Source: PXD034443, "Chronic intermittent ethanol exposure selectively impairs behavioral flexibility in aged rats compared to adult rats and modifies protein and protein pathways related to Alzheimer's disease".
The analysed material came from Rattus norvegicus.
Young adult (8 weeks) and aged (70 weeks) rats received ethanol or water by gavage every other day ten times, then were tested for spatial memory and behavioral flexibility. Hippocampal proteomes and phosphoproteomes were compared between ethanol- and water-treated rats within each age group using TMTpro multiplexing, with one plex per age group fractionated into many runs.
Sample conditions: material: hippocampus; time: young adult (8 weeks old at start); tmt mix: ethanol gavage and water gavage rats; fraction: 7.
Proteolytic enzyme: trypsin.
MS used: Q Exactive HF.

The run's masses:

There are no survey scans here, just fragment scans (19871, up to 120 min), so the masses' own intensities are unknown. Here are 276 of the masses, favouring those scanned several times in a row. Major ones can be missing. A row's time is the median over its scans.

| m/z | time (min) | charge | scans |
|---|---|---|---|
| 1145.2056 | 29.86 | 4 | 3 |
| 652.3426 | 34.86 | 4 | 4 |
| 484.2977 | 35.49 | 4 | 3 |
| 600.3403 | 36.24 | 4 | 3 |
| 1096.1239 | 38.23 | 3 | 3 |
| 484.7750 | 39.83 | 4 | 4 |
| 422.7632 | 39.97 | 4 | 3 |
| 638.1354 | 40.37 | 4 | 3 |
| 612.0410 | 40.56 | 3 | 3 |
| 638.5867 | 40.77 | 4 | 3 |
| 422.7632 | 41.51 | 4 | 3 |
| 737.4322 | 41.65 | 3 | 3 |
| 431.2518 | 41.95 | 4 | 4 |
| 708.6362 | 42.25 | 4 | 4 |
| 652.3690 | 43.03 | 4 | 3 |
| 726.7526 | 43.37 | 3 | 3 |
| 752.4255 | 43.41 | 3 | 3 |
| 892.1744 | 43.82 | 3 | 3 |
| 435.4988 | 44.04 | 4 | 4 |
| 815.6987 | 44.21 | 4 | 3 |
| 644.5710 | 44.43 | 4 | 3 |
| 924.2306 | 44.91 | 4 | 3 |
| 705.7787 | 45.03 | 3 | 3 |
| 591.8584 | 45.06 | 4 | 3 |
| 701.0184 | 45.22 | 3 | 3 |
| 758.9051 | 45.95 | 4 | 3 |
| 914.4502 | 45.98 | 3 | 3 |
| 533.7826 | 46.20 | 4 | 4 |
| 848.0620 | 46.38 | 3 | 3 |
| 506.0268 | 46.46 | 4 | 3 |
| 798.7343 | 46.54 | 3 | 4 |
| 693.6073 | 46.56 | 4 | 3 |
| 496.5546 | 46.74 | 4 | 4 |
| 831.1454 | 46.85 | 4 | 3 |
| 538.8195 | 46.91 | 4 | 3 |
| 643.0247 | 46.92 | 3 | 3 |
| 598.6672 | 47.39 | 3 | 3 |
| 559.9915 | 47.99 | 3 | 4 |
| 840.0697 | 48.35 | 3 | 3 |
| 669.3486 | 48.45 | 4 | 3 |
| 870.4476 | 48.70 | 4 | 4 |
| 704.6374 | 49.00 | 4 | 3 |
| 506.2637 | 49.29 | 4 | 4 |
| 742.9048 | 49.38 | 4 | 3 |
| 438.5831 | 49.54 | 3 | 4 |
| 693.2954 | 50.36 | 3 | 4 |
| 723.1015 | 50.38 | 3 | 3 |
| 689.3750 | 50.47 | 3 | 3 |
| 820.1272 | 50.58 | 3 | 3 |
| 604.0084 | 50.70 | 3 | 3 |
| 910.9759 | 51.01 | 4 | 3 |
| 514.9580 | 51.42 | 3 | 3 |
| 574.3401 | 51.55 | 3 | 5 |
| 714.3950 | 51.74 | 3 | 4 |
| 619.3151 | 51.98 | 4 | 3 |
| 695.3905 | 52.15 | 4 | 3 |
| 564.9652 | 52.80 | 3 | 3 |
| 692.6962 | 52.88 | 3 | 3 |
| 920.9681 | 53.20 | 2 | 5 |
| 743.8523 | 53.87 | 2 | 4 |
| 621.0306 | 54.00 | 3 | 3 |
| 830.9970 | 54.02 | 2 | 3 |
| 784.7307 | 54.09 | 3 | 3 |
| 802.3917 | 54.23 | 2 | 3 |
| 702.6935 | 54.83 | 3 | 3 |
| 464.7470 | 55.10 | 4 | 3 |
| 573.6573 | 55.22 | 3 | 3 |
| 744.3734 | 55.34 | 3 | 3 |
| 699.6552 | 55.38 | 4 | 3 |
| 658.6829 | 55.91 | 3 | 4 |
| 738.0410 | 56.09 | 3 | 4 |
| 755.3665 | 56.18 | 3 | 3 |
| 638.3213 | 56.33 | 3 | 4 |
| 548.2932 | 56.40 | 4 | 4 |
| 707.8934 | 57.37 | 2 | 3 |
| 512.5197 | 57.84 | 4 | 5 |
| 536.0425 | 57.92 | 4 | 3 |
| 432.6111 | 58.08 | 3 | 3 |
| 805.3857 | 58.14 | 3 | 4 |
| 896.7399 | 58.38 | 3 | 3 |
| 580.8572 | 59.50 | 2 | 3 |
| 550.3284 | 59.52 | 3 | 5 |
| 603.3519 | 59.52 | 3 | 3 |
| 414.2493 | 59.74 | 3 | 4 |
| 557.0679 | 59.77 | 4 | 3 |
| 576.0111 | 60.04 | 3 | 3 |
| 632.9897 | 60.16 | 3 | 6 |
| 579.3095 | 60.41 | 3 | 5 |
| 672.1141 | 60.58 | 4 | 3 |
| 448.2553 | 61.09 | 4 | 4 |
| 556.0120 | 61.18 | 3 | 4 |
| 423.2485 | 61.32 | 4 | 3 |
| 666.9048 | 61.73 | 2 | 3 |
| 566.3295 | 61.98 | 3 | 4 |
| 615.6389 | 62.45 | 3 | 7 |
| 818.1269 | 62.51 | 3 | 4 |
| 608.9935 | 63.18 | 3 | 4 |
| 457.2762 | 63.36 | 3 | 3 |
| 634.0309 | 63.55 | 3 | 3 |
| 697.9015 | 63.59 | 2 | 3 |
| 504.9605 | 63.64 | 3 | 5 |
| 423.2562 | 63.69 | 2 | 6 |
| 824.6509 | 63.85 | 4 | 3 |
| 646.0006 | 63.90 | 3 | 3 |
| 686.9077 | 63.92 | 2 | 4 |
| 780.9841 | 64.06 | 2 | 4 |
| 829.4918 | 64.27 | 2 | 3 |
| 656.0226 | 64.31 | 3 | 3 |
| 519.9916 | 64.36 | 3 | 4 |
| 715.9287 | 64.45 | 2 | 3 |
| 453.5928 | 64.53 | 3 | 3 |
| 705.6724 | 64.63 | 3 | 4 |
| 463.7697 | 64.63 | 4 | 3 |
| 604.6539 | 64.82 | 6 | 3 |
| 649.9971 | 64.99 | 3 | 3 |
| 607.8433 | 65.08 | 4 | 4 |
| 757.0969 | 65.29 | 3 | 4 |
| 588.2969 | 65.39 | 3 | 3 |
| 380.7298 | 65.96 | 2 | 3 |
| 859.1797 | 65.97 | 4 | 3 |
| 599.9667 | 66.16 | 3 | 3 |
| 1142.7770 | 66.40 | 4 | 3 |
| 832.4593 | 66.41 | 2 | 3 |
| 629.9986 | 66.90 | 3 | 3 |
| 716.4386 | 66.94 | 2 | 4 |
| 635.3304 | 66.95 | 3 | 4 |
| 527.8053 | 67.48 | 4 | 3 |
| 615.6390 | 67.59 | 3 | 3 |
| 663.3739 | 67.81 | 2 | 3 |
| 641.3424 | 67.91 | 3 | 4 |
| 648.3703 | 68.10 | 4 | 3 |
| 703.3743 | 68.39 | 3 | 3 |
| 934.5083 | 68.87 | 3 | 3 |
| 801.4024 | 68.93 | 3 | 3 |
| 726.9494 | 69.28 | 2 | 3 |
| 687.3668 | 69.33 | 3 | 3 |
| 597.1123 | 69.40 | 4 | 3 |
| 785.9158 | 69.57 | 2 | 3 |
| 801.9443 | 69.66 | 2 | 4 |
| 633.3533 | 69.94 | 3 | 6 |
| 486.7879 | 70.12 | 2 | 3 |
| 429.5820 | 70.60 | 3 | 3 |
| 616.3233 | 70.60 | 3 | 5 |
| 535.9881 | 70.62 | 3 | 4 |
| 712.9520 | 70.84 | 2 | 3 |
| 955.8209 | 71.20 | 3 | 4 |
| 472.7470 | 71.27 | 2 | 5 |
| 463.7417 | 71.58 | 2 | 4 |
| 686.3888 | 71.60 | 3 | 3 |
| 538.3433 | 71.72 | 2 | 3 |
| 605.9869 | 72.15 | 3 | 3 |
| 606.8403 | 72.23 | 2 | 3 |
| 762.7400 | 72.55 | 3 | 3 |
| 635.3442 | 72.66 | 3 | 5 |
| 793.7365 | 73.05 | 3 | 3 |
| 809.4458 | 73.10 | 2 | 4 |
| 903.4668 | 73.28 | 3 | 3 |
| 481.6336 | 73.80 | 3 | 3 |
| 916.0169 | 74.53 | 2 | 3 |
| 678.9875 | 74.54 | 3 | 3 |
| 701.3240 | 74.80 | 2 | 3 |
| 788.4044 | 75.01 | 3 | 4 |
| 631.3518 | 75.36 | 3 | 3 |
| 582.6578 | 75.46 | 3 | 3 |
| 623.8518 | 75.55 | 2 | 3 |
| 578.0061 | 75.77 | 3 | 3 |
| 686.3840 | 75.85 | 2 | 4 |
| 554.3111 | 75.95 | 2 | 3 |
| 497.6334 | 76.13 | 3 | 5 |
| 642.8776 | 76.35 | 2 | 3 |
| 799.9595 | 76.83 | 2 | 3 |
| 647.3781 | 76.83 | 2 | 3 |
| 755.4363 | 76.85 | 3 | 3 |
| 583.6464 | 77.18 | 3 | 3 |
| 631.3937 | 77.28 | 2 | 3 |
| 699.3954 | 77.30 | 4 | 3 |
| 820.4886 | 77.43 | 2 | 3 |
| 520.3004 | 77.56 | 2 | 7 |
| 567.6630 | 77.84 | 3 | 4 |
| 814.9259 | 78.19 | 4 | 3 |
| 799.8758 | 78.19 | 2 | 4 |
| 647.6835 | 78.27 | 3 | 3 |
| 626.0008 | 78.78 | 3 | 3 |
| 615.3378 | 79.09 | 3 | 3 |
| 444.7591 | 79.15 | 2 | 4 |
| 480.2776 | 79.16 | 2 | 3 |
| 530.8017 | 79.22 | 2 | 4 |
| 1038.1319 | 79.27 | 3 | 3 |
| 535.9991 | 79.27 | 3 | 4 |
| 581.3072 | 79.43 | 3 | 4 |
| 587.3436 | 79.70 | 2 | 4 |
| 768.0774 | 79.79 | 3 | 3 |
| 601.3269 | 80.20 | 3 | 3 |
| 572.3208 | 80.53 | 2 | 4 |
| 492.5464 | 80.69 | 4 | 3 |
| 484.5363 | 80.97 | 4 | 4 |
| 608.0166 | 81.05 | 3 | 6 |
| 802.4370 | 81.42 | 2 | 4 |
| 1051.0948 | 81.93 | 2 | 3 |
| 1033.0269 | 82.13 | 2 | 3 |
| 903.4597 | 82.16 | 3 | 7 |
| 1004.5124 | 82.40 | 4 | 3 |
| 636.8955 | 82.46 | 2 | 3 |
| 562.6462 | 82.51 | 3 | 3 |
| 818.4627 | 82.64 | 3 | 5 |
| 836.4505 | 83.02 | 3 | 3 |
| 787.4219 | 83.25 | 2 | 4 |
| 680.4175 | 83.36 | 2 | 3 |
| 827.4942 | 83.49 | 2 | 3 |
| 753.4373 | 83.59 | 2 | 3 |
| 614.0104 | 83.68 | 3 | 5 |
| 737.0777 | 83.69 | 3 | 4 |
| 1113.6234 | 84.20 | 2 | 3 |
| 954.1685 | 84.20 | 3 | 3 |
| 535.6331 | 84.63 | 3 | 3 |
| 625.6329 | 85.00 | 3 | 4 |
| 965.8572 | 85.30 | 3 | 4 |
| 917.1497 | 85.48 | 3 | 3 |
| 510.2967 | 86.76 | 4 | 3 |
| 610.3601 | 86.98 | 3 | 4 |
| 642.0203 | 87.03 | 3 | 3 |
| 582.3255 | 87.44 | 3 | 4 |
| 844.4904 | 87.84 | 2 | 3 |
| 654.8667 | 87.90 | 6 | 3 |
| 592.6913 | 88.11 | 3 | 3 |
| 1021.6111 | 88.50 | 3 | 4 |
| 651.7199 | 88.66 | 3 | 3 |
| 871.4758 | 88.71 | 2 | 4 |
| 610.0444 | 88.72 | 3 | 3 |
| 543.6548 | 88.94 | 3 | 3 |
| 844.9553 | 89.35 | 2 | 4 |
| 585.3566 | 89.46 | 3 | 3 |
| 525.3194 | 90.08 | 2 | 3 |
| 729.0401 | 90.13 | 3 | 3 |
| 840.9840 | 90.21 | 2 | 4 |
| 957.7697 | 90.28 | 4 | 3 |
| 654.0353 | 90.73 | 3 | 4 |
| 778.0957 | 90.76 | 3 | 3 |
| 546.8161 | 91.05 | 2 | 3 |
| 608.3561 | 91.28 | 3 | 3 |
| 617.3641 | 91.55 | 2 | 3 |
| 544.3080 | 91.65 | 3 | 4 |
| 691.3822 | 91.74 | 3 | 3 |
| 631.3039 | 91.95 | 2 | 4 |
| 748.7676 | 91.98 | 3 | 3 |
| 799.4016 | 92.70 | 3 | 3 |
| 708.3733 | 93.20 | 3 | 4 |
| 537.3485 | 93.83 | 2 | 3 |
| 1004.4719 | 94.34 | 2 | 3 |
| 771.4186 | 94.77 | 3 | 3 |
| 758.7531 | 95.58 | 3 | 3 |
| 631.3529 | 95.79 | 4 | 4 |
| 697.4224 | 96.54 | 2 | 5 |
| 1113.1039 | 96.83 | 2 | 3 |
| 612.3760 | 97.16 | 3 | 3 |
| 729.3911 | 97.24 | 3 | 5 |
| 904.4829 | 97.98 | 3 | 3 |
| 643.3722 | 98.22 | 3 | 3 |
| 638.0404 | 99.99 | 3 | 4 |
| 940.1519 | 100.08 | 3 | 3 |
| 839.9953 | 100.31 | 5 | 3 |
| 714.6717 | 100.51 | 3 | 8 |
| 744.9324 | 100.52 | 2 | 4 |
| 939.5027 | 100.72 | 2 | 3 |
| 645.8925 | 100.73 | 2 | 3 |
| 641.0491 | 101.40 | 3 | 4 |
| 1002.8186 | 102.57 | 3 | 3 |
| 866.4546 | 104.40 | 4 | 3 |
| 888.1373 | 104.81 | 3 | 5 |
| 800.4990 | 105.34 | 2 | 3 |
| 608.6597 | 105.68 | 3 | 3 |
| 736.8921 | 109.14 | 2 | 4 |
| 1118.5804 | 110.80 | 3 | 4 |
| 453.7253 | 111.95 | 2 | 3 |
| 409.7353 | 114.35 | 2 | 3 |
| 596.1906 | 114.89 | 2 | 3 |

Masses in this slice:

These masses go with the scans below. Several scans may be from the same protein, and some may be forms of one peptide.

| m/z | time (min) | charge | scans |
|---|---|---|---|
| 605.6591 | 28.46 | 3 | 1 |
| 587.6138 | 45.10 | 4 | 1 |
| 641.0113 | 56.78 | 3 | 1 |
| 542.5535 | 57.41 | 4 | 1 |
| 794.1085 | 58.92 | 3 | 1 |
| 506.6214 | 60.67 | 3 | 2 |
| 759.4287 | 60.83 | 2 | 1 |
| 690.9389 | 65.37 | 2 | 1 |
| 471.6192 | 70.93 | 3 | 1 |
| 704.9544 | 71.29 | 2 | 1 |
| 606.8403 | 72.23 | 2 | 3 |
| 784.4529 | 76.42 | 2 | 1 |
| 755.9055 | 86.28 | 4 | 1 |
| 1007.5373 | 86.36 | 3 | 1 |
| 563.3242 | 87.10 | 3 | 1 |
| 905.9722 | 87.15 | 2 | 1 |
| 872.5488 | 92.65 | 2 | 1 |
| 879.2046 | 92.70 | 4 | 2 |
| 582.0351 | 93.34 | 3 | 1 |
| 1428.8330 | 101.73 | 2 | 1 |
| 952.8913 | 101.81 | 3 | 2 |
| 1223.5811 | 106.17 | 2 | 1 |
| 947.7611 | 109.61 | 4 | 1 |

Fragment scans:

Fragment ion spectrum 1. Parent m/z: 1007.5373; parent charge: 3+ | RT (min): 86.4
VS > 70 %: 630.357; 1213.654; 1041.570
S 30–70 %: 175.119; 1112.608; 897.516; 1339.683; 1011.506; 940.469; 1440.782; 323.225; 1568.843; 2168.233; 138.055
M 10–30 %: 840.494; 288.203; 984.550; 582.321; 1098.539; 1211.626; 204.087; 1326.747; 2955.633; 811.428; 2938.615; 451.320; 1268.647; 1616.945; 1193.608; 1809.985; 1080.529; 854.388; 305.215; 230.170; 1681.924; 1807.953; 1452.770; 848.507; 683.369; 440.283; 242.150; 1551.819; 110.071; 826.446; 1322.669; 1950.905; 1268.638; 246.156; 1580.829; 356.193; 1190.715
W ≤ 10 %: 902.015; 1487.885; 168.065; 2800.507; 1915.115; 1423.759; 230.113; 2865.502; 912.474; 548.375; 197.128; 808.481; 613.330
Putative IDs:
1. [TMTpro]-NYTQEASLGALQNLTAGSGPIPTSVAR (99%)
Protein: Plakophilin-2 (Pkp2, F1M7L9)
Fragment annotation: 175.119 (y1) | 230.113 (TQ internal) | 242.150 (LQ internal) | 246.156 (y2) | 305.215 (intact tag) | 356.193 (LQN internal) | 582.321 (b2) | 613.330 (y6-17) | 630.357 (y6) | 683.369 (b3) | 811.428 (b4) | 840.494 (y8) | 897.516 (y9) | 912.474 (a5) | 940.469 (b5) | 984.550 (y10) | 1011.506 (b6) | 1041.570 (y11) | 1080.529 (b7-18) | 1098.539 (b7) | 1112.608 (y12) | 1193.608 (b8-18) | 1211.626 (b8) | 1213.654 (y13) | 1268.647 (b9) | 1326.747 (y14) | 1339.683 (b10) | 1423.759 (y15-17) | 1440.782 (y15) | 1452.770 (b11) | 1551.819 (y16-17) | 1568.843 (y16) | 1580.829 (b12) | 1681.924 (y17) | 1807.953 (b14) | 1809.985 (y19)

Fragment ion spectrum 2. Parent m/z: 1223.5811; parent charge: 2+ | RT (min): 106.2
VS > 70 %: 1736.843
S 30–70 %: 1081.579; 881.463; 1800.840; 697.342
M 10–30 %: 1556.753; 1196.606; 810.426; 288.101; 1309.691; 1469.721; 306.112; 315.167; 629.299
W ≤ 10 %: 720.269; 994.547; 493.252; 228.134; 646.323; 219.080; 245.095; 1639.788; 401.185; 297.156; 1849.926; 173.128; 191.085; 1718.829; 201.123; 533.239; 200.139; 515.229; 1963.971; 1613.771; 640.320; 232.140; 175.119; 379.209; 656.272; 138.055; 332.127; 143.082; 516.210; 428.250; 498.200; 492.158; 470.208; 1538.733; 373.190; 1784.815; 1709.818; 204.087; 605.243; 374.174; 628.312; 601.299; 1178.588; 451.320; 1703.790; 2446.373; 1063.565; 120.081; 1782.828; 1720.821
Putative IDs:
1. SMSINLPM[Oxidation]SC[Carbamidomethyl]LDSIALGFNFGR (98%)
Protein: Microtubule-associated protein 2 (Map2, P15146)
Fragment annotation: 120.081 (immonium F) | 173.128 (SI-28 internal) | 175.119 (y1) | 191.085 (a2) | 200.139 (IN-28 internal) | 201.123 (SI internal) | 219.080 (b2) | 228.134 (IN internal) | 232.140 (y2) | 245.095 (PM[Oxidation] internal) | 288.101 (b3-18) | 297.156 (SIN-18 internal) | 306.112 (b3) | 315.167 (SIN internal) | 332.127 (PM[Oxidation]S internal) | 379.209 (y3) | 401.185 (b4-18) | 428.250 (SINL internal) | 492.158 (PM[Oxidation]SC[Carbamidomethyl] internal) | 493.252 (y4) | 515.229 (b5-18) | 516.210 (b5-17) | 533.239 (b5) | 605.243 (PM[Oxidation]SC[Carbamidomethyl]L internal) | 628.312 (b6-18) | 629.299 (b6-17) | 640.320 (y5) | 646.323 (b6) | 697.342 (y6) | 720.269 (PM[Oxidation]SC[Carbamidomethyl]LD internal) | 810.426 (y7) | 881.463 (y8) | 994.547 (y9) | 1063.565 (y10-18) | 1081.579 (y10) | 1178.588 (y11-18) | 1196.606 (y11) | 1309.691 (y12) | 1469.721 (y13) | 1538.733 (y14-18) | 1556.753 (y14) | 1639.788 (y15-64) | 1703.790 (y15) | 1736.843 (y16-64) | 1782.828 (y16-18) | 1800.840 (y16) | 1849.926 (y17-64) | 1963.971 (y18-64)

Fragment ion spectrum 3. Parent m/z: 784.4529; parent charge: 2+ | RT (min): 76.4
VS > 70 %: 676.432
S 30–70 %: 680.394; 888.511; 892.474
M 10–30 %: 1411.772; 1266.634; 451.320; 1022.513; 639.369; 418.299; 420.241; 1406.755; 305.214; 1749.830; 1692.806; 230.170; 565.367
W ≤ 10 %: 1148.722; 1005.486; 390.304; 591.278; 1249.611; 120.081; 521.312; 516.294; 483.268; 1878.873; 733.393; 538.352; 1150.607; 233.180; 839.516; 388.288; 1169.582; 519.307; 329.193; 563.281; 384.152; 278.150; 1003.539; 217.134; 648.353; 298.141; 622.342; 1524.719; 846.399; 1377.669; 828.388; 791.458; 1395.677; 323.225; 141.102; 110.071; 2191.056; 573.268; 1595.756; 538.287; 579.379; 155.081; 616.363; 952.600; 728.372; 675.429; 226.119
Putative IDs:
1. [TMTpro]-LFDPDPQK[TMTpro] (99%)
Protein: Armadillo repeat-containing protein 8 (Armc8, F1M943)
Fragment annotation: 120.081 (immonium F) | 226.119 (PQ internal) | 305.214 (intact tag) | 390.304 (a1) | 418.299 (b1) | 451.320 (y1) | 565.367 (b2) | 579.379 (y2) | 676.432 (y3) | 680.394 (b3) | 791.458 (y4) | 888.511 (y5) | 892.474 (b5) | 1003.539 (y6) | 1150.607 (y7)
Apparently also in the isolation window: [TMTpro]-DPVLSTISK[TMTpro], charge 2, m/z 784.48; its peaks: 538.352 (y2) | 616.363 (b3) | 839.516 (y5) | 952.600 (y6) | 1148.722 (y8)

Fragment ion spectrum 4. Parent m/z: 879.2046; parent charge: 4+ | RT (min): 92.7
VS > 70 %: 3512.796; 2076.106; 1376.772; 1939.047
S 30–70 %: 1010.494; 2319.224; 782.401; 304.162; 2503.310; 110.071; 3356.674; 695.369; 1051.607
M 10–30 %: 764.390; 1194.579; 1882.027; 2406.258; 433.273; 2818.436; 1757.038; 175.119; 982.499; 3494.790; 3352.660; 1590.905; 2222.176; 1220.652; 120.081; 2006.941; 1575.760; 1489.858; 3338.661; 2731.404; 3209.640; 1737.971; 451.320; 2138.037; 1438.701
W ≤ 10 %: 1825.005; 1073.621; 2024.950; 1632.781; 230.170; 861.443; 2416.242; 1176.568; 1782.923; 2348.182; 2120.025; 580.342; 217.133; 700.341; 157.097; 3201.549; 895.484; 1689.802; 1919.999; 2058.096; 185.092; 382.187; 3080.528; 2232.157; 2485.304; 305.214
Putative IDs:
1. [TMTpro]-QFDSPMPSPFHGGSFTLPLDTVK[TMTpro]DER (99%)
Protein: Microtubule-associated protein 2 (Map2, P15146)
Fragment annotation: 110.071 (immonium H) | 120.081 (immonium F) | 157.097 (SP-28 internal) | 175.119 (y1) | 185.092 (SP internal) | 304.162 (y2) | 305.214 (intact tag) | 382.187 (PFH internal) | 433.273 (b1) | 580.342 (b2) | 695.369 (b3) | 764.390 (b4-18) | 782.401 (b4) | 861.443 (b5-18) | 982.499 (a6) | 1010.494 (b6) | 1051.607 (y6) | 1176.568 (b8-18) | 1194.579 (b8) | 1376.772 (y9) | 1438.701 (b10) | 1489.858 (y10) | 1575.760 (b11) | 1590.905 (y11) | 1632.781 (b12) | 1689.802 (b13) | 1737.971 (y12) | 1825.005 (y13) | 1882.027 (y14) | 1939.047 (y15) | 2006.941 (b16-18) | 2024.950 (b16) | 2058.096 (y16-18) | 2076.106 (y16) | 2120.025 (b17-18) | 2138.037 (b17) | 2348.182 (b19)

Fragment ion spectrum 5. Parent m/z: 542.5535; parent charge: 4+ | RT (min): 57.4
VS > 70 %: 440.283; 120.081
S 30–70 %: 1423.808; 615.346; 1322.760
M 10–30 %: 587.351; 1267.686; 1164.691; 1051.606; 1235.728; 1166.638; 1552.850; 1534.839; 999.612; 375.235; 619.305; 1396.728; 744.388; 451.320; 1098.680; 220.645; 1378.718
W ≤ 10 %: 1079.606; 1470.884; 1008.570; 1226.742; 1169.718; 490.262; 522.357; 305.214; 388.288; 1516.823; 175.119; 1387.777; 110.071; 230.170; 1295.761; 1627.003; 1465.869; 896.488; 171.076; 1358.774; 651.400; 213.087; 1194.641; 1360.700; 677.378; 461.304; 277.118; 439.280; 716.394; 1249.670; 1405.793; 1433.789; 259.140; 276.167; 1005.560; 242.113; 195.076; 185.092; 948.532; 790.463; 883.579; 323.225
Putative IDs:
1. [TMTpro]-YFETSALK[TMTpro]EDVTR (99%)
Protein: Microtubule-associated protein 2 (Map2, P15146)
Fragment annotation: 120.081 (immonium F) | 175.119 (y1) | 259.140 (y2-17) | 276.167 (y2) | 277.118 (FE internal) | 305.214 (intact tag) | 375.235 (y3) | 440.283 (a1) | 490.262 (y4) | 587.351 (a2) | 615.346 (b2) | 619.305 (y5) | 677.378 (K[TMTpro]ED internal) | 716.394 (a3) | 744.388 (b3) | 790.463 (LK[TMTpro]ED internal) | 1051.606 (y6) | 1164.691 (y7) | 1235.728 (y8) | 1322.760 (y9) | 1405.793 (y10-18) | 1423.808 (y10) | 1534.839 (y11-18) | 1552.850 (y11)

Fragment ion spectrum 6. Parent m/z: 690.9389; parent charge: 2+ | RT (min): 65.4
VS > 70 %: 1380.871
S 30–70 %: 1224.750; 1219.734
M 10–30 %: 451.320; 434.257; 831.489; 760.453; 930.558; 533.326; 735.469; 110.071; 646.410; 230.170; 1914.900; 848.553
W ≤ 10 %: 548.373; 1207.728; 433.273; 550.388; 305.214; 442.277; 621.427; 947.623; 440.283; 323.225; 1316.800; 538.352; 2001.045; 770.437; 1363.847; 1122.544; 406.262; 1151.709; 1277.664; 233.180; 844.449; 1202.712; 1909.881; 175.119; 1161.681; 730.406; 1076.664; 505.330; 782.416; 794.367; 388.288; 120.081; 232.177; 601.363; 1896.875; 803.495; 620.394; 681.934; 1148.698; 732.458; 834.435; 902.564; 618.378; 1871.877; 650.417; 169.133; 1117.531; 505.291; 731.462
Putative IDs:
1. [TMTpro]-EVLNAVK[TMTpro] (99%)
Protein: RNA polymerase-associated protein CTR9 homolog (Ctr9, G3V897)
Fragment annotation: 305.214 (intact tag) | 406.262 (a1) | 434.257 (b1) | 451.320 (y1) | 505.330 (a2) | 533.326 (b2) | 550.388 (y2) | 621.427 (y3) | 646.410 (b3) | 681.934 (p-18^2) | 732.458 (a4) | 735.469 (y4) | 760.453 (b4) | 803.495 (a5) | 831.489 (b5) | 848.553 (y5) | 902.564 (a6) | 930.558 (b6) | 947.623 (y6) | 1380.871 (p)

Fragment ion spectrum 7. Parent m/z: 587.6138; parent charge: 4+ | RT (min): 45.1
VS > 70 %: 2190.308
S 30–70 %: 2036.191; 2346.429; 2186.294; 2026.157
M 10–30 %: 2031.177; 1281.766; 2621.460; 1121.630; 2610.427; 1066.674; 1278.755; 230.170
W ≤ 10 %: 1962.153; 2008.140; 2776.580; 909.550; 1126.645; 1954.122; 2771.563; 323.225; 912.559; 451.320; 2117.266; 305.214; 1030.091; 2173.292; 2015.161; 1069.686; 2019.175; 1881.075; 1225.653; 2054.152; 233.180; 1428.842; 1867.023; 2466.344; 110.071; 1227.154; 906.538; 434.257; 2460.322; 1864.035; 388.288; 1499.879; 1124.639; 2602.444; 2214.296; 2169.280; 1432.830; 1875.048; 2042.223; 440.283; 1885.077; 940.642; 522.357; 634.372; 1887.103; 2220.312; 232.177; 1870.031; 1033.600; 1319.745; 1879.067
Putative IDs:
1. [TMTpro]-ESLK[TMTpro]PDEGK[TMTpro]K[TMTpro] (90%)
Protein: Microtubule-associated protein 2 (Map2, P15146)
Fragment annotation: 305.214 (intact tag) | 434.257 (b1) | 451.320 (y1) | 634.372 (b3) | 940.642 (y3) | 1066.674 (b4) | 1069.686 (y4) | 1278.755 (b6) | 1281.766 (y6)

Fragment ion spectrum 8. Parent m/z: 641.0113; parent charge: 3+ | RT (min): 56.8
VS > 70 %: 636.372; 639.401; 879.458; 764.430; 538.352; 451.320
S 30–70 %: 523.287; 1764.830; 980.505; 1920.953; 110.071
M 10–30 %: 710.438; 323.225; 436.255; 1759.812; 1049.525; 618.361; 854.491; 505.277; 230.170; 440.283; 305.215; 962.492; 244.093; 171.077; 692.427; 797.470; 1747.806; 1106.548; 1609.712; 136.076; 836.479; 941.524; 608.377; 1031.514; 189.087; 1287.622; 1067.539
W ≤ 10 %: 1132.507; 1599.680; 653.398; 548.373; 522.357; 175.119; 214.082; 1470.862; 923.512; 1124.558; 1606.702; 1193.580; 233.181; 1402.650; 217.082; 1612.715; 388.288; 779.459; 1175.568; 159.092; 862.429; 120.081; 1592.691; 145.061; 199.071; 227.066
Putative IDs:
1. [TMTpro]-MSLQDTSGSATSK[TMTpro] (99%)
Protein: Microtubule-associated protein 2 (Map2, P15146)
Fragment annotation: 145.061 (SG internal) | 171.077 (TS-18 internal) | 189.087 (TS internal) | 199.071 (DT-18 internal) | 217.082 (DT internal) | 244.093 (QD internal) | 305.215 (intact tag) | 436.255 (b1) | 451.320 (y1) | 505.277 (b2-18) | 523.287 (b2) | 538.352 (y2) | 608.377 (a3) | 618.361 (b3-18) | 636.372 (b3) | 639.401 (y3) | 692.427 (y4-18) | 710.438 (y4) | 764.430 (b4) | 779.459 (y5-18) | 797.470 (y5) | 836.479 (y6-18) | 854.491 (y6) | 862.429 (b5-17) | 879.458 (b5) | 923.512 (y7-18) | 941.524 (y7) | 962.492 (b6-18) | 980.505 (b6) | 1049.525 (b7-18) | 1067.539 (b7) | 1106.548 (b8-18) | 1124.558 (b8) | 1193.580 (b9-18)

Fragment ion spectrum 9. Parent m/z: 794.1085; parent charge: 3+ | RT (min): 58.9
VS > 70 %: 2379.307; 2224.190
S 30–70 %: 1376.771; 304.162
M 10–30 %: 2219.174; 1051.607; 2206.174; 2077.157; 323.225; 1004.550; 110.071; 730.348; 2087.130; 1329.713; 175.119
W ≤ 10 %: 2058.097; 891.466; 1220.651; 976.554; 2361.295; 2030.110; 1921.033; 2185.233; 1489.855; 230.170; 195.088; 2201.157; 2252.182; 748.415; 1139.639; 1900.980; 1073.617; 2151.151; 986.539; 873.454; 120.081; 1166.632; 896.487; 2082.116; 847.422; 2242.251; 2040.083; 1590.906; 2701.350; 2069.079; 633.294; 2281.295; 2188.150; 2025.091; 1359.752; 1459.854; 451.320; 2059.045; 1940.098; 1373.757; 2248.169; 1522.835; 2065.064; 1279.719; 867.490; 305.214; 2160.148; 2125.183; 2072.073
Against scan 4, the neutral mass is about 1133.49 Da lighter. Recurring here: that scan's y1, y2, y6, y9, y10 and y11. Moved by the same mass: scan 4's b16 to 891.466 (b6 here), b17 to 1004.550 (b7 here).
Putative IDs:
1. [TMTpro]-HGGSFTLPLDTVK[TMTpro]DER (99%)
Protein: Microtubule-associated protein 2 (Map2, P15146)
Fragment annotation: 110.071 (immonium H) | 120.081 (immonium F) | 175.119 (y1) | 304.162 (y2) | 305.214 (intact tag) | 873.454 (b6-18) | 891.466 (b6) | 976.554 (a7) | 986.539 (b7-18) | 1004.550 (b7) | 1051.607 (y6) | 1166.632 (y7) | 1279.719 (y8) | 1329.713 (b10) | 1359.752 (y9-17) | 1376.771 (y9) | 1489.855 (y10) | 1590.906 (y11) | 1921.033 (y15-18) | 2077.157 (b14)

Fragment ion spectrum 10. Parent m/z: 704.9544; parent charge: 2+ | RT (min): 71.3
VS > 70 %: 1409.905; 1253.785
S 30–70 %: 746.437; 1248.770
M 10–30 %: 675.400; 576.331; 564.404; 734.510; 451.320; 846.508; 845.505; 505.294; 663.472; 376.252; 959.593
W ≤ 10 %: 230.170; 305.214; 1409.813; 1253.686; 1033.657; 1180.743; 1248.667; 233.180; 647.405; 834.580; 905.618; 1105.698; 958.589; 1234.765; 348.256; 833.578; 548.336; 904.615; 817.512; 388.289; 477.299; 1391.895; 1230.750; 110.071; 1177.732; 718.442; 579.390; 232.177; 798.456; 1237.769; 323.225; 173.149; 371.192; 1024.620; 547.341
Putative IDs:
1. [TMTpro]-AEAVAVLK[TMTpro] (99%)
Protein: Microtubule-associated protein 2 (Map2, P15146)
Fragment annotation: 305.214 (intact tag) | 348.256 (a1) | 371.192 (EAVA internal) | 376.252 (b1) | 451.320 (y1) | 477.299 (a2) | 505.294 (b2) | 548.336 (a3) | 564.404 (y2) | 576.331 (b3) | 647.405 (a4) | 663.472 (y3) | 675.400 (b4) | 718.442 (a5) | 734.510 (y4) | 746.437 (b5) | 817.512 (a6) | 833.578 (y5) | 845.505 (b6) | 904.615 (y6) | 958.589 (b7) | 1033.657 (y7)

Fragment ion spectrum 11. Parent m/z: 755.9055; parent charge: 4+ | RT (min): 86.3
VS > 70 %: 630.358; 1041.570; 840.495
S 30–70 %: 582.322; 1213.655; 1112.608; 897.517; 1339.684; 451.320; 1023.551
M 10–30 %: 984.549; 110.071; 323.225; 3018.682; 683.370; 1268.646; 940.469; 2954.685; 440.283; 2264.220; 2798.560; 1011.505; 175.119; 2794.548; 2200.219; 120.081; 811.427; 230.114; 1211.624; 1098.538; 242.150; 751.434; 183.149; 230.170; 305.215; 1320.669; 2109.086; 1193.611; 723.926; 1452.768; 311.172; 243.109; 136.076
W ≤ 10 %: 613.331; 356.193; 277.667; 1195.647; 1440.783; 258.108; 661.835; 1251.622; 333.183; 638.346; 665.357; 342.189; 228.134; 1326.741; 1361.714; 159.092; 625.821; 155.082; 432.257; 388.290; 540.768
Same neutral mass as scan 1, at another charge and at about the same time. Shared peaks include scan 1's y8, y9, y10, y11, y12, y13, y14 and y15.
Putative IDs:
1. [TMTpro]-NYTQEASLGALQNLTAGSGPIPTSVAR (99%)
Protein: Plakophilin-2 (Pkp2, F1M7L9)
Fragment annotation: 136.076 (immonium Y) | 155.082 (GP internal) | 175.119 (y1) | 228.134 (NL internal) | 230.114 (TQ internal) | 242.150 (LQ internal) | 243.109 (QN internal) | 258.108 (QE internal) | 305.215 (intact tag) | 356.193 (LQN internal) | 432.257 (y4) | 582.322 (b2) | 613.331 (y6-17) | 630.358 (y6) | 665.357 (b3-18) | 683.370 (b3) | 811.427 (b4) | 840.495 (y8) | 897.517 (y9) | 940.469 (b5) | 984.549 (y10) | 1011.505 (b6) | 1023.551 (y11-18) | 1041.570 (y11) | 1098.538 (b7) | 1112.608 (y12) | 1193.611 (b8-18) | 1195.647 (y13-18) | 1211.624 (b8) | 1213.655 (y13) | 1251.622 (b9-17) | 1268.646 (b9) | 1326.741 (y14) | 1339.684 (b10) | 1440.783 (y15) | 1452.768 (b11)

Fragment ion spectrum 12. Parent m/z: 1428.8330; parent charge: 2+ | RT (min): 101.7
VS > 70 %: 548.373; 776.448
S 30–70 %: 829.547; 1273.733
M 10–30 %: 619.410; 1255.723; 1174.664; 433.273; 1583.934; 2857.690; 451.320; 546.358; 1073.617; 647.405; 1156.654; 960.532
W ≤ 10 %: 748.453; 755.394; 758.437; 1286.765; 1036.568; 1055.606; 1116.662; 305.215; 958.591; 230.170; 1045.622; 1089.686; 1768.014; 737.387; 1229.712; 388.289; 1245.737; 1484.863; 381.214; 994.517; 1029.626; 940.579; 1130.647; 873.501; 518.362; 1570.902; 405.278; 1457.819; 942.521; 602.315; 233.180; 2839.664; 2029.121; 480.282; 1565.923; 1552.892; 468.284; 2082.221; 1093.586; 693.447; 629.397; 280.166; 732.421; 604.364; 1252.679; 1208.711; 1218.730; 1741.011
Putative IDs:
1. [TMTpro]-QITEPSITVPSIGLSAEPLAPK[TMTpro] (99%)
Protein: Microtubule-associated protein 2 (Map2, P15146)
Fragment annotation: 305.215 (intact tag) | 405.278 (a1) | 433.273 (b1) | 451.320 (y1) | 468.284 (PSIGL internal) | 518.362 (a2) | 546.358 (b2) | 548.373 (y2) | 619.410 (y3) | 629.397 (b3-18) | 647.405 (b3) | 748.453 (a4) | 758.437 (b4-18) | 776.448 (b4) | 829.547 (y5) | 873.501 (b5) | 940.579 (y6-18) | 942.521 (b6-18) | 958.591 (y6) | 960.532 (b6) | 1029.626 (y7) | 1045.622 (a7) | 1055.606 (b7-18) | 1073.617 (b7) | 1116.662 (y8) | 1156.654 (b8-18) | 1174.664 (b8) | 1245.737 (a9) | 1255.723 (b9-18) | 1273.733 (b9) | 1286.765 (y10) | 1457.819 (b11) | 1552.892 (b12-18) | 1565.923 (y13-18) | 1570.902 (b12) | 1583.934 (y13) | 1741.011 (b14)

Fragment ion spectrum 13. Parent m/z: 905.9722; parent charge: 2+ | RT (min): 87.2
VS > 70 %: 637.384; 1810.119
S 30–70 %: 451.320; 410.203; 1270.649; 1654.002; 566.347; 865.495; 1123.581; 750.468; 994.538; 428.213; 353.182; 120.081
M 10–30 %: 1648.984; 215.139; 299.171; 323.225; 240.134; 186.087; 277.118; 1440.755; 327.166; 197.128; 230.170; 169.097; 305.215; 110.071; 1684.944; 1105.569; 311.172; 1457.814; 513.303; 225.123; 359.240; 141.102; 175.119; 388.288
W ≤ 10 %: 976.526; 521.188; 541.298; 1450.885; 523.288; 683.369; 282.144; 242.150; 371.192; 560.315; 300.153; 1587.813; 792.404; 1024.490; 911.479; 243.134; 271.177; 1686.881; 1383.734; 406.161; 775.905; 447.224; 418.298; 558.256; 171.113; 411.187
Putative IDs:
1. EIQGLFEEDIADK[TMTpro] (99%)
Protein: Microtubule-associated protein 2 (Map2, P15146)
Fragment annotation: 120.081 (immonium F) | 171.113 (GL internal) | 186.087 (QG internal) | 215.139 (a2) | 225.123 (b2-18) | 242.150 (IQ internal) | 243.134 (b2) | 277.118 (FE internal) | 299.171 (IQG internal) | 300.153 (DIA internal) | 305.215 (intact tag) | 353.182 (b3-18) | 371.192 (b3) | 406.161 (FEE internal) | 410.203 (b4-18) | 411.187 (b4-17) | 428.213 (b4) | 447.224 (GLFE internal) | 451.320 (y1) | 513.303 (a5) | 521.188 (FEED internal) | 523.288 (b5-18) | 541.298 (b5) | 566.347 (y2) | 637.384 (y3) | 683.369 (y9-18^2) | 750.468 (y4) | 775.905 (y11-18^2) | 865.495 (y5) | 976.526 (y6-18) | 994.538 (y6) | 1105.569 (y7-18) | 1123.581 (y7) | 1270.649 (y8) | 1383.734 (y9) | 1440.755 (y10)

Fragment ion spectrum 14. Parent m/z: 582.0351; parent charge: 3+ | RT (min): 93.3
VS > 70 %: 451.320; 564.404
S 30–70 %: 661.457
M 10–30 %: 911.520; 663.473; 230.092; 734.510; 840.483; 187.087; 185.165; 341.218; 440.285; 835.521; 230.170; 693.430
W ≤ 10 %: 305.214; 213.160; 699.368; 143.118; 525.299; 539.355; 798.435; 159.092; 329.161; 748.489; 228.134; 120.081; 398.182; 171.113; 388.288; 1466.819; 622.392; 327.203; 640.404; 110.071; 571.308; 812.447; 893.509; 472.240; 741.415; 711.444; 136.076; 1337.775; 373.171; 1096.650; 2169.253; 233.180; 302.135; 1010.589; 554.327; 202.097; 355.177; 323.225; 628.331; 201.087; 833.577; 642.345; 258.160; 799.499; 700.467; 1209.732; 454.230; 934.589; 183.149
Compared with scan 10, the neutral mass is about 335.19 Da heavier. The peaks in common include scan 10's y1, y2, y3, y4 and y5. Moved by the same mass: scan 10's b1 to 711.444 (b7 here), b2 to 840.483 (b8 here), b3 to 911.520 (b9 here), b4 to 1010.589 (b10 here).
Putative IDs:
1. IVQVVTAEAVAVLK[TMTpro] (99%)
Protein: Microtubule-associated protein 2 (Map2, P15146)
Fragment annotation: 143.118 (AV-28 internal) | 171.113 (AV internal) | 185.165 (a2) | 201.087 (AE internal) | 213.160 (b2) | 228.134 (VQ internal) | 302.135 (TAE internal) | 305.214 (intact tag) | 327.203 (VQV internal) | 341.218 (b3) | 373.171 (TAEA internal) | 440.285 (b4) | 451.320 (y1) | 539.355 (b5) | 564.404 (y2) | 622.392 (b6-18) | 640.404 (b6) | 663.473 (y3) | 693.430 (b7-18) | 711.444 (b7) | 734.510 (y4) | 833.577 (y5) | 840.483 (b8) | 893.509 (b9-18) | 911.520 (b9) | 1010.589 (b10)

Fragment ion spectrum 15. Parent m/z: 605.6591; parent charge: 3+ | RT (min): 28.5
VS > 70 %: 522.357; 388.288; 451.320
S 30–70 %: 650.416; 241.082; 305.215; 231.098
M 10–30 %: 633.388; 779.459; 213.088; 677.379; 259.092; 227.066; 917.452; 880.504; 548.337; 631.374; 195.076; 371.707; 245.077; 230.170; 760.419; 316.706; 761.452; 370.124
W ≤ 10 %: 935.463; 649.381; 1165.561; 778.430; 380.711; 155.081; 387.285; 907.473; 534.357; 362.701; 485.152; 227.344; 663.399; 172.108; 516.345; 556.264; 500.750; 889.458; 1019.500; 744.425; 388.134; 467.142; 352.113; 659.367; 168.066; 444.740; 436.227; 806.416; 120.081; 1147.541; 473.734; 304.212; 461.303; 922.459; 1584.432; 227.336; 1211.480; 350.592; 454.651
Putative IDs:
1. EEEDK[TMTpro]TEQAK[TMTpro] (99%)
Protein: Microtubule-associated protein 2 (Map2, P15146)
Fragment annotation: 227.066 (ED-18 internal) | 231.098 (a2) | 241.082 (b2-18) | 245.077 (ED internal) | 259.092 (b2) | 305.215 (intact tag) | 370.124 (b3-18) | 388.134 (b3) | 451.320 (y1) | 485.152 (b4-18) | 516.345 (K[TMTpro]T-18 internal) | 522.357 (y2) | 534.357 (K[TMTpro]T internal) | 548.337 (DK[TMTpro] internal) | 631.374 (DK[TMTpro]T-18 internal) | 633.388 (y3-17) | 649.381 (DK[TMTpro]T internal) | 650.416 (y3) | 659.367 (EDK[TMTpro]-18 internal) | 663.399 (K[TMTpro]TE internal) | 677.379 (EDK[TMTpro] internal) | 761.452 (y4-18) | 778.430 (EDK[TMTpro]T internal) | 779.459 (y4) | 806.416 (EEDK[TMTpro] internal) | 880.504 (y5) | 907.473 (a5) | 917.452 (b5-18) | 935.463 (b5) | 1147.541 (b7-18) | 1165.561 (b7)

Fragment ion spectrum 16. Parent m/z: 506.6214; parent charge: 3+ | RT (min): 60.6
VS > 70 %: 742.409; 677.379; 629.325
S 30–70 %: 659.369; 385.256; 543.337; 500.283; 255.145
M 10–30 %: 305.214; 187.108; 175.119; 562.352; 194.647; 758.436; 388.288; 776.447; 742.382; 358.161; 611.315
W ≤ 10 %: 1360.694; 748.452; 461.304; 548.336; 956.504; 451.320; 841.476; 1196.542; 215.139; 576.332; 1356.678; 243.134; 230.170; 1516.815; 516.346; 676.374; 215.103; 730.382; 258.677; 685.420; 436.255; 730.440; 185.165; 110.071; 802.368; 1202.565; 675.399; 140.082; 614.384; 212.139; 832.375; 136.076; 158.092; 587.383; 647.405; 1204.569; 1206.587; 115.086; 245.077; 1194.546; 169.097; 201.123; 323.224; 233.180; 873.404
Putative IDs:
1. EK[TMTpro]DVLEDIPR (99%)
Protein: Microtubule-associated protein 2 (Map2, P15146)
Fragment annotation: 158.092 (y1-17) | 175.119 (y1) | 187.108 (DV-28 internal) | 215.103 (DV internal) | 215.139 (LE-28 internal) | 243.134 (LE internal) | 245.077 (ED internal) | 255.145 (y2-17) | 305.214 (intact tag) | 358.161 (LED internal) | 385.256 (y3) | 500.283 (y4) | 548.336 (K[TMTpro]D internal) | 562.352 (b2) | 611.315 (y5-18) | 629.325 (y5) | 647.405 (K[TMTpro]DV internal) | 659.369 (b3-18) | 677.379 (b3) | 742.409 (y6) | 748.452 (a4) | 758.436 (b4-18) | 776.447 (b4) | 841.476 (y7) | 956.504 (y8)

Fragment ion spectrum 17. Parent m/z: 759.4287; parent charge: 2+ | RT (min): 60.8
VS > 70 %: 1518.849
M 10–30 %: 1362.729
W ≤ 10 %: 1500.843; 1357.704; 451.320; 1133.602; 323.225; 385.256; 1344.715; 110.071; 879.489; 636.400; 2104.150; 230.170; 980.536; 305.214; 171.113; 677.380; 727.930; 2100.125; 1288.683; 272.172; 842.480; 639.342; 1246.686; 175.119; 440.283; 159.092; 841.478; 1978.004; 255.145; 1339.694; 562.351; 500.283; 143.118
The same neutral mass as scan 16, in a different charge state and at about the same time. The peaks in common include scan 16's b2, b3, y1, y3, y4 and y7.
Putative IDs:
1. EK[TMTpro]DVLEDIPR (90%)
Protein: Microtubule-associated protein 2 (Map2, P15146)
Fragment annotation: 175.119 (y1) | 255.145 (y2-17) | 272.172 (y2) | 305.214 (intact tag) | 385.256 (y3) | 500.283 (y4) | 562.351 (b2) | 677.380 (b3) | 841.478 (y7) | 1133.602 (b7) | 1246.686 (b8)

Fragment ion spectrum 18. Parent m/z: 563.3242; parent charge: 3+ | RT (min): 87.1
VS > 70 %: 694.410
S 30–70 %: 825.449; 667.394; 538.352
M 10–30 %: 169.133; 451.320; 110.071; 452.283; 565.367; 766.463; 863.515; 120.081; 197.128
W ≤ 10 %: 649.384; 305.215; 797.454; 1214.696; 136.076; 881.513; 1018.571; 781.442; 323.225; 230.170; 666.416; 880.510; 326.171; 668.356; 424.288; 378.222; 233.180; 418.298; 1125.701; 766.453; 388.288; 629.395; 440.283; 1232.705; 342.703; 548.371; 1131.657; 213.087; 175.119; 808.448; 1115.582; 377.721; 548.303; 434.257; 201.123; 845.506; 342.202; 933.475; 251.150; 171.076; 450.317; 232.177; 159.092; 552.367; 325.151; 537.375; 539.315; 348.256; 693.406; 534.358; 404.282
Putative IDs:
1. [TMTpro]-FIEMPVESK[TMTpro] (99%)
Protein: Microtubule-associated protein 2 (Map2, P15146)
Fragment annotation: 120.081 (immonium F) | 169.133 (PV-28 internal) | 197.128 (PV internal) | 305.215 (intact tag) | 326.171 (PVE internal) | 424.288 (a1) | 451.320 (y1) | 452.283 (b1) | 537.375 (a2) | 538.352 (y2) | 565.367 (b2) | 649.384 (y3-18) | 666.416 (a3) | 667.394 (y3) | 694.410 (b3) | 766.463 (y4) | 797.454 (a4) | 825.449 (b4) | 845.506 (y5-18) | 863.515 (y5)

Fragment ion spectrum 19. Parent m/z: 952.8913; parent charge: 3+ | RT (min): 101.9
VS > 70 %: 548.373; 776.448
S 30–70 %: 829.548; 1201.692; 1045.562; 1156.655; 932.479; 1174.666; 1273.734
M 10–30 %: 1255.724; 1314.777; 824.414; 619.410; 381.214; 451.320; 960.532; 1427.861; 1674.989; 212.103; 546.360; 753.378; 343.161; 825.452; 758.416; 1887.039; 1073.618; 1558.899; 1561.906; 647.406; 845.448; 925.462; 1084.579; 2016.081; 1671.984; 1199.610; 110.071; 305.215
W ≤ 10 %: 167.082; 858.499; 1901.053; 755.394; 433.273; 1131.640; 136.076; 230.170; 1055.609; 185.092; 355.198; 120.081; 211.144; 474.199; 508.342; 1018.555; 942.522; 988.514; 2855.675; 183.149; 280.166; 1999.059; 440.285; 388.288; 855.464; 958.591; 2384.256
Same neutral mass as scan 12, in a different charge state and at about the same time. Recurring here: that scan's b7, b8, b9, y1, y2, y3, y5 and y6.
Putative IDs:
1. [TMTpro]-QITEPSITVPSIGLSAEPLAPK[TMTpro] (99%)
Protein: Microtubule-associated protein 2 (Map2, P15146)
Fragment annotation: 167.082 (PS-18 internal) | 183.149 (PL-28 internal) | 185.092 (PS internal) | 211.144 (PL internal) | 305.215 (intact tag) | 355.198 (PSIG internal) | 433.273 (b1) | 451.320 (y1) | 546.360 (b2) | 548.373 (y2) | 619.410 (y3) | 647.406 (b3) | 776.448 (b4) | 829.548 (y5) | 942.522 (b6-18) | 958.591 (y6) | 960.532 (b6) | 1055.609 (b7-18) | 1073.618 (b7) | 1156.655 (b8-18) | 1174.666 (b8) | 1255.724 (b9-18) | 1273.734 (b9)

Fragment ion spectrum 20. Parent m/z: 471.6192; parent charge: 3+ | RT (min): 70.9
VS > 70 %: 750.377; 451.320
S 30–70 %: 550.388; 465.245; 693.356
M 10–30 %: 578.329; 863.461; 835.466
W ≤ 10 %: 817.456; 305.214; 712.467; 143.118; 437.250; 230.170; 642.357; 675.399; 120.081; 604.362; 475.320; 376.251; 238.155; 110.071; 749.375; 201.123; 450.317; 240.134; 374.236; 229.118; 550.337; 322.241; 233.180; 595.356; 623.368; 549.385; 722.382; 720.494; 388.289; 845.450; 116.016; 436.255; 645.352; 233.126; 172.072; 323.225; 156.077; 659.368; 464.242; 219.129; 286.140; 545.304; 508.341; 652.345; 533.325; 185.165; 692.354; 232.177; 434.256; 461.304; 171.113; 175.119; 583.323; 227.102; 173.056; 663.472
Putative IDs:
1. [TMTpro]-C[Carbamidomethyl]LDGIVK[TMTpro] (99%)
Protein: Formin-binding protein 1 (Fnbp1, Q8R511)
Fragment annotation: 143.118 (GI-28 internal) | 171.113 (GI internal) | 173.056 (DG internal) | 201.123 (LD-28 internal) | 229.118 (LD internal) | 286.140 (LDG internal) | 305.214 (intact tag) | 437.250 (a1) | 451.320 (y1) | 465.245 (b1) | 550.337 (a2) | 550.388 (y2) | 578.329 (b2) | 663.472 (y3) | 693.356 (b3) | 720.494 (y4) | 722.382 (a4) | 750.377 (b4) | 835.466 (a5) | 845.450 (b5-18) | 863.461 (b5)

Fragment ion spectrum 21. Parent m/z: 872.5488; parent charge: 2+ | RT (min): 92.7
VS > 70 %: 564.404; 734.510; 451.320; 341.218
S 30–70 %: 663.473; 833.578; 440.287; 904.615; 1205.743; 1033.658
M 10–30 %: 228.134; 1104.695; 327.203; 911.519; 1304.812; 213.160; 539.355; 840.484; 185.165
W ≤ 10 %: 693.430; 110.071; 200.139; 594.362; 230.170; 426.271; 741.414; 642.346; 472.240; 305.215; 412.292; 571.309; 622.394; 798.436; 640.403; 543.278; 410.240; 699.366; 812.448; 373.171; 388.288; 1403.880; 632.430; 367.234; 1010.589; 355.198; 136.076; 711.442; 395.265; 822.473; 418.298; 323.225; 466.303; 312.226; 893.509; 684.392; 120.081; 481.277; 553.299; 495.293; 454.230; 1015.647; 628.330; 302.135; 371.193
Same neutral mass as scan 14, in a different charge state. The peaks in common include scan 14's b8, b9, b10, y1, y2, y3, y4 and y5.
Putative IDs:
1. IVQVVTAEAVAVLK[TMTpro] (99%)
Protein: Microtubule-associated protein 2 (Map2, P15146)
Fragment annotation: 185.165 (a2) | 200.139 (VQ-28 internal) | 213.160 (b2) | 228.134 (VQ internal) | 302.135 (TAE internal) | 305.215 (intact tag) | 327.203 (VQV internal) | 341.218 (b3) | 371.193 (AEAV internal) | 373.171 (TAEA internal) | 412.292 (a4) | 426.271 (VQVV internal) | 440.287 (b4) | 451.320 (y1) | 539.355 (b5) | 564.404 (y2) | 622.394 (b6-18) | 640.403 (b6) | 663.473 (y3) | 693.430 (b7-18) | 711.442 (b7) | 734.510 (y4) | 822.473 (b8-18) | 833.578 (y5) | 840.484 (b8) | 893.509 (b9-18) | 904.615 (y6) | 911.519 (b9) | 1010.589 (b10) | 1015.647 (y7-18) | 1033.658 (y7) | 1104.695 (y8) | 1205.743 (y9) | 1304.812 (y10) | 1403.880 (y11)

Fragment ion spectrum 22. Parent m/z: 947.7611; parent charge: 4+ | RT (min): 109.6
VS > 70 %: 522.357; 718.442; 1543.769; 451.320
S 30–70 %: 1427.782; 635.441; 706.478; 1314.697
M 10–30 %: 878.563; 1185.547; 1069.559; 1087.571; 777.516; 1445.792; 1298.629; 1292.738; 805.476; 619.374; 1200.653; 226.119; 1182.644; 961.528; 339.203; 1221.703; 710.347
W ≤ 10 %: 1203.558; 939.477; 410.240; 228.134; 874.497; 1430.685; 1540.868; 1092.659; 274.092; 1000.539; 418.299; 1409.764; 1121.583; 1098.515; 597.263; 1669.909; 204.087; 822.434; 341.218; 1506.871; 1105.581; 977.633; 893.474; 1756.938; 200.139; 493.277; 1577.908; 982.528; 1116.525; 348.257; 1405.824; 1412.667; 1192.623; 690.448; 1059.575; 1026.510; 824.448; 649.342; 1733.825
Putative IDs:
1. [TMTpro]-LSNVSS[Phospho]SGSINLLESPQLATLAEDVTAALAK[TMTpro] (80%)
2. [TMTpro]-LSNVSSS[Phospho]GSINLLESPQLATLAEDVTAALAK[TMTpro] (15%)
Protein: Microtubule-associated protein 2 (Map2, P15146)
Fragment annotation for the first candidate: 200.139 (IN-28 internal) | 226.119 (PQ internal) | 228.134 (IN internal) | 339.203 (PQL internal) | 341.218 (INL internal) | 410.240 (PQLA internal) | 418.299 (b1) | 451.320 (y1) | 522.357 (y2) | 619.374 (b3) | 635.441 (y3) | 690.448 (a4) | 706.478 (y4) | 718.442 (b4) | 777.516 (y5) | 805.476 (b5) | 874.497 (b6-98) | 878.563 (y6) | 961.528 (b7-98) | 977.633 (y7) | 1092.659 (y8) | 1098.515 (b8-18) | 1105.581 (b9-98) | 1116.525 (b8) | 1185.547 (b9-18) | 1203.558 (b9) | 1221.703 (y9) | 1292.738 (y10) | 1298.629 (b10-18) | 1405.824 (y11) | 1412.667 (b11-18) | 1430.685 (b11) | 1445.792 (b12-98) | 1506.871 (y12) | 1543.769 (b12) | 1577.908 (y13)

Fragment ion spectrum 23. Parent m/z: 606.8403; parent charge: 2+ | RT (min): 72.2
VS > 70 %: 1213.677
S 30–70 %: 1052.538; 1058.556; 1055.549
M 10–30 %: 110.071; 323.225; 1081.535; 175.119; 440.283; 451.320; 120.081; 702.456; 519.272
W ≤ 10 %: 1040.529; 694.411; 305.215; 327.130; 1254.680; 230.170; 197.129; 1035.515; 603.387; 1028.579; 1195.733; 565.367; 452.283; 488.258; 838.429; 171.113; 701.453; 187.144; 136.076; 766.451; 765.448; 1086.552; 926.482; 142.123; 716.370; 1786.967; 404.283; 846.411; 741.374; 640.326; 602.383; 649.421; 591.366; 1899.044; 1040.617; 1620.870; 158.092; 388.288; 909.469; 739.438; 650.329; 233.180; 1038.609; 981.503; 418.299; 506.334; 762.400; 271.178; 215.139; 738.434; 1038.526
Putative IDs:
1. [TMTpro]-FIEAC[Carbamidomethyl]LR (90%)
Protein: Armadillo repeat-containing protein 8 (Armc8, F1M943)
Fragment annotation: 120.081 (immonium F) | 158.092 (y1-17) | 175.119 (y1) | 271.178 (y2-17) | 305.215 (intact tag) | 452.283 (b1) | 519.272 (y4) | 565.367 (b2) | 694.411 (b3) | 765.448 (b4)

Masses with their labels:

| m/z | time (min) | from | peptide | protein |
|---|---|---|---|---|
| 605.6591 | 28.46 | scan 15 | EEEDK[TMTpro]TEQAK[TMTpro] | Map2 |
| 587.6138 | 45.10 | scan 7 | [TMTpro]-ESLK[TMTpro]PDEGK[TMTpro]K[TMTpro] | Map2 |
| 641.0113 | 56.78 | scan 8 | [TMTpro]-MSLQDTSGSATSK[TMTpro] | Map2 |
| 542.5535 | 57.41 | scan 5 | [TMTpro]-YFETSALK[TMTpro]EDVTR | Map2 |
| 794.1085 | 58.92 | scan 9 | [TMTpro]-HGGSFTLPLDTVK[TMTpro]DER | Map2 |
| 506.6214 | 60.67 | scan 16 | EK[TMTpro]DVLEDIPR | Map2 |
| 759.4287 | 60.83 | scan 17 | EK[TMTpro]DVLEDIPR | Map2 |
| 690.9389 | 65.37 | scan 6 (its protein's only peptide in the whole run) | [TMTpro]-EVLNAVK[TMTpro] | Ctr9 (rests on one peptide) |
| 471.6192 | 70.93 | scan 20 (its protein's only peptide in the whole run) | [TMTpro]-C[Carbamidomethyl]LDGIVK[TMTpro] | Fnbp1 (rests on one peptide) |
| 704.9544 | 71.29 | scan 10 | [TMTpro]-AEAVAVLK[TMTpro] | Map2 |
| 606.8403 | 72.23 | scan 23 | [TMTpro]-FIEAC[Carbamidomethyl]LR | Armc8 |
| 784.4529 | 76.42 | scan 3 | [TMTpro]-LFDPDPQK[TMTpro] | Armc8 |
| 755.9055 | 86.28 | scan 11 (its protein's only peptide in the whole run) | [TMTpro]-NYTQEASLGALQNLTAGSGPIPTSVAR | Pkp2 (rests on one peptide) |
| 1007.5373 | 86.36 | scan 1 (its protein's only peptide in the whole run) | [TMTpro]-NYTQEASLGALQNLTAGSGPIPTSVAR | Pkp2 (rests on one peptide) |
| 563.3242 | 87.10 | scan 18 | [TMTpro]-FIEMPVESK[TMTpro] | Map2 |
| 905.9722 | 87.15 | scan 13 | EIQGLFEEDIADK[TMTpro] | Map2 |
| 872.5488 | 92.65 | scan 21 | IVQVVTAEAVAVLK[TMTpro] | Map2 |
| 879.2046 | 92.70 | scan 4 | [TMTpro]-QFDSPMPSPFHGGSFTLPLDTVK[TMTpro]DER | Map2 |
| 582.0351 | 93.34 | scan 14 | IVQVVTAEAVAVLK[TMTpro] | Map2 |
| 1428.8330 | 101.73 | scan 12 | [TMTpro]-QITEPSITVPSIGLSAEPLAPK[TMTpro] | Map2 |
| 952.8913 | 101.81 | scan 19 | [TMTpro]-QITEPSITVPSIGLSAEPLAPK[TMTpro] | Map2 |
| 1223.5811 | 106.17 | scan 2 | SMSINLPM[Oxidation]SC[Carbamidomethyl]LDSIALGFNFGR | Map2 |
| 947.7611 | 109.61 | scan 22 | [TMTpro]-LSNVSS[Phospho]SGSINLLESPQLATLAEDVTAALAK[TMTpro] (site uncertain) | Map2 |

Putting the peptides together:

- Scans 2, 4, 5, 7, 8, 9, 10, 12, 13, 14, 15, 16, 17, 18, 19, 21 and 22: 14 peptides of Microtubule-associated protein 2 (Map2, P15146). These scans cover residues 94-107, 239-260, 266-274, 294-303, 308-333, 352-364, 532-544, 572-584, 702-723, 768-777, 1150-1159 and 1828-1858 of its 1861 residues.
- Scans 3 and 23: 2 peptides of Armadillo repeat-containing protein 8 (Armc8, F1M943). These scans cover residues 28-35 and 121-127 of its 673 residues.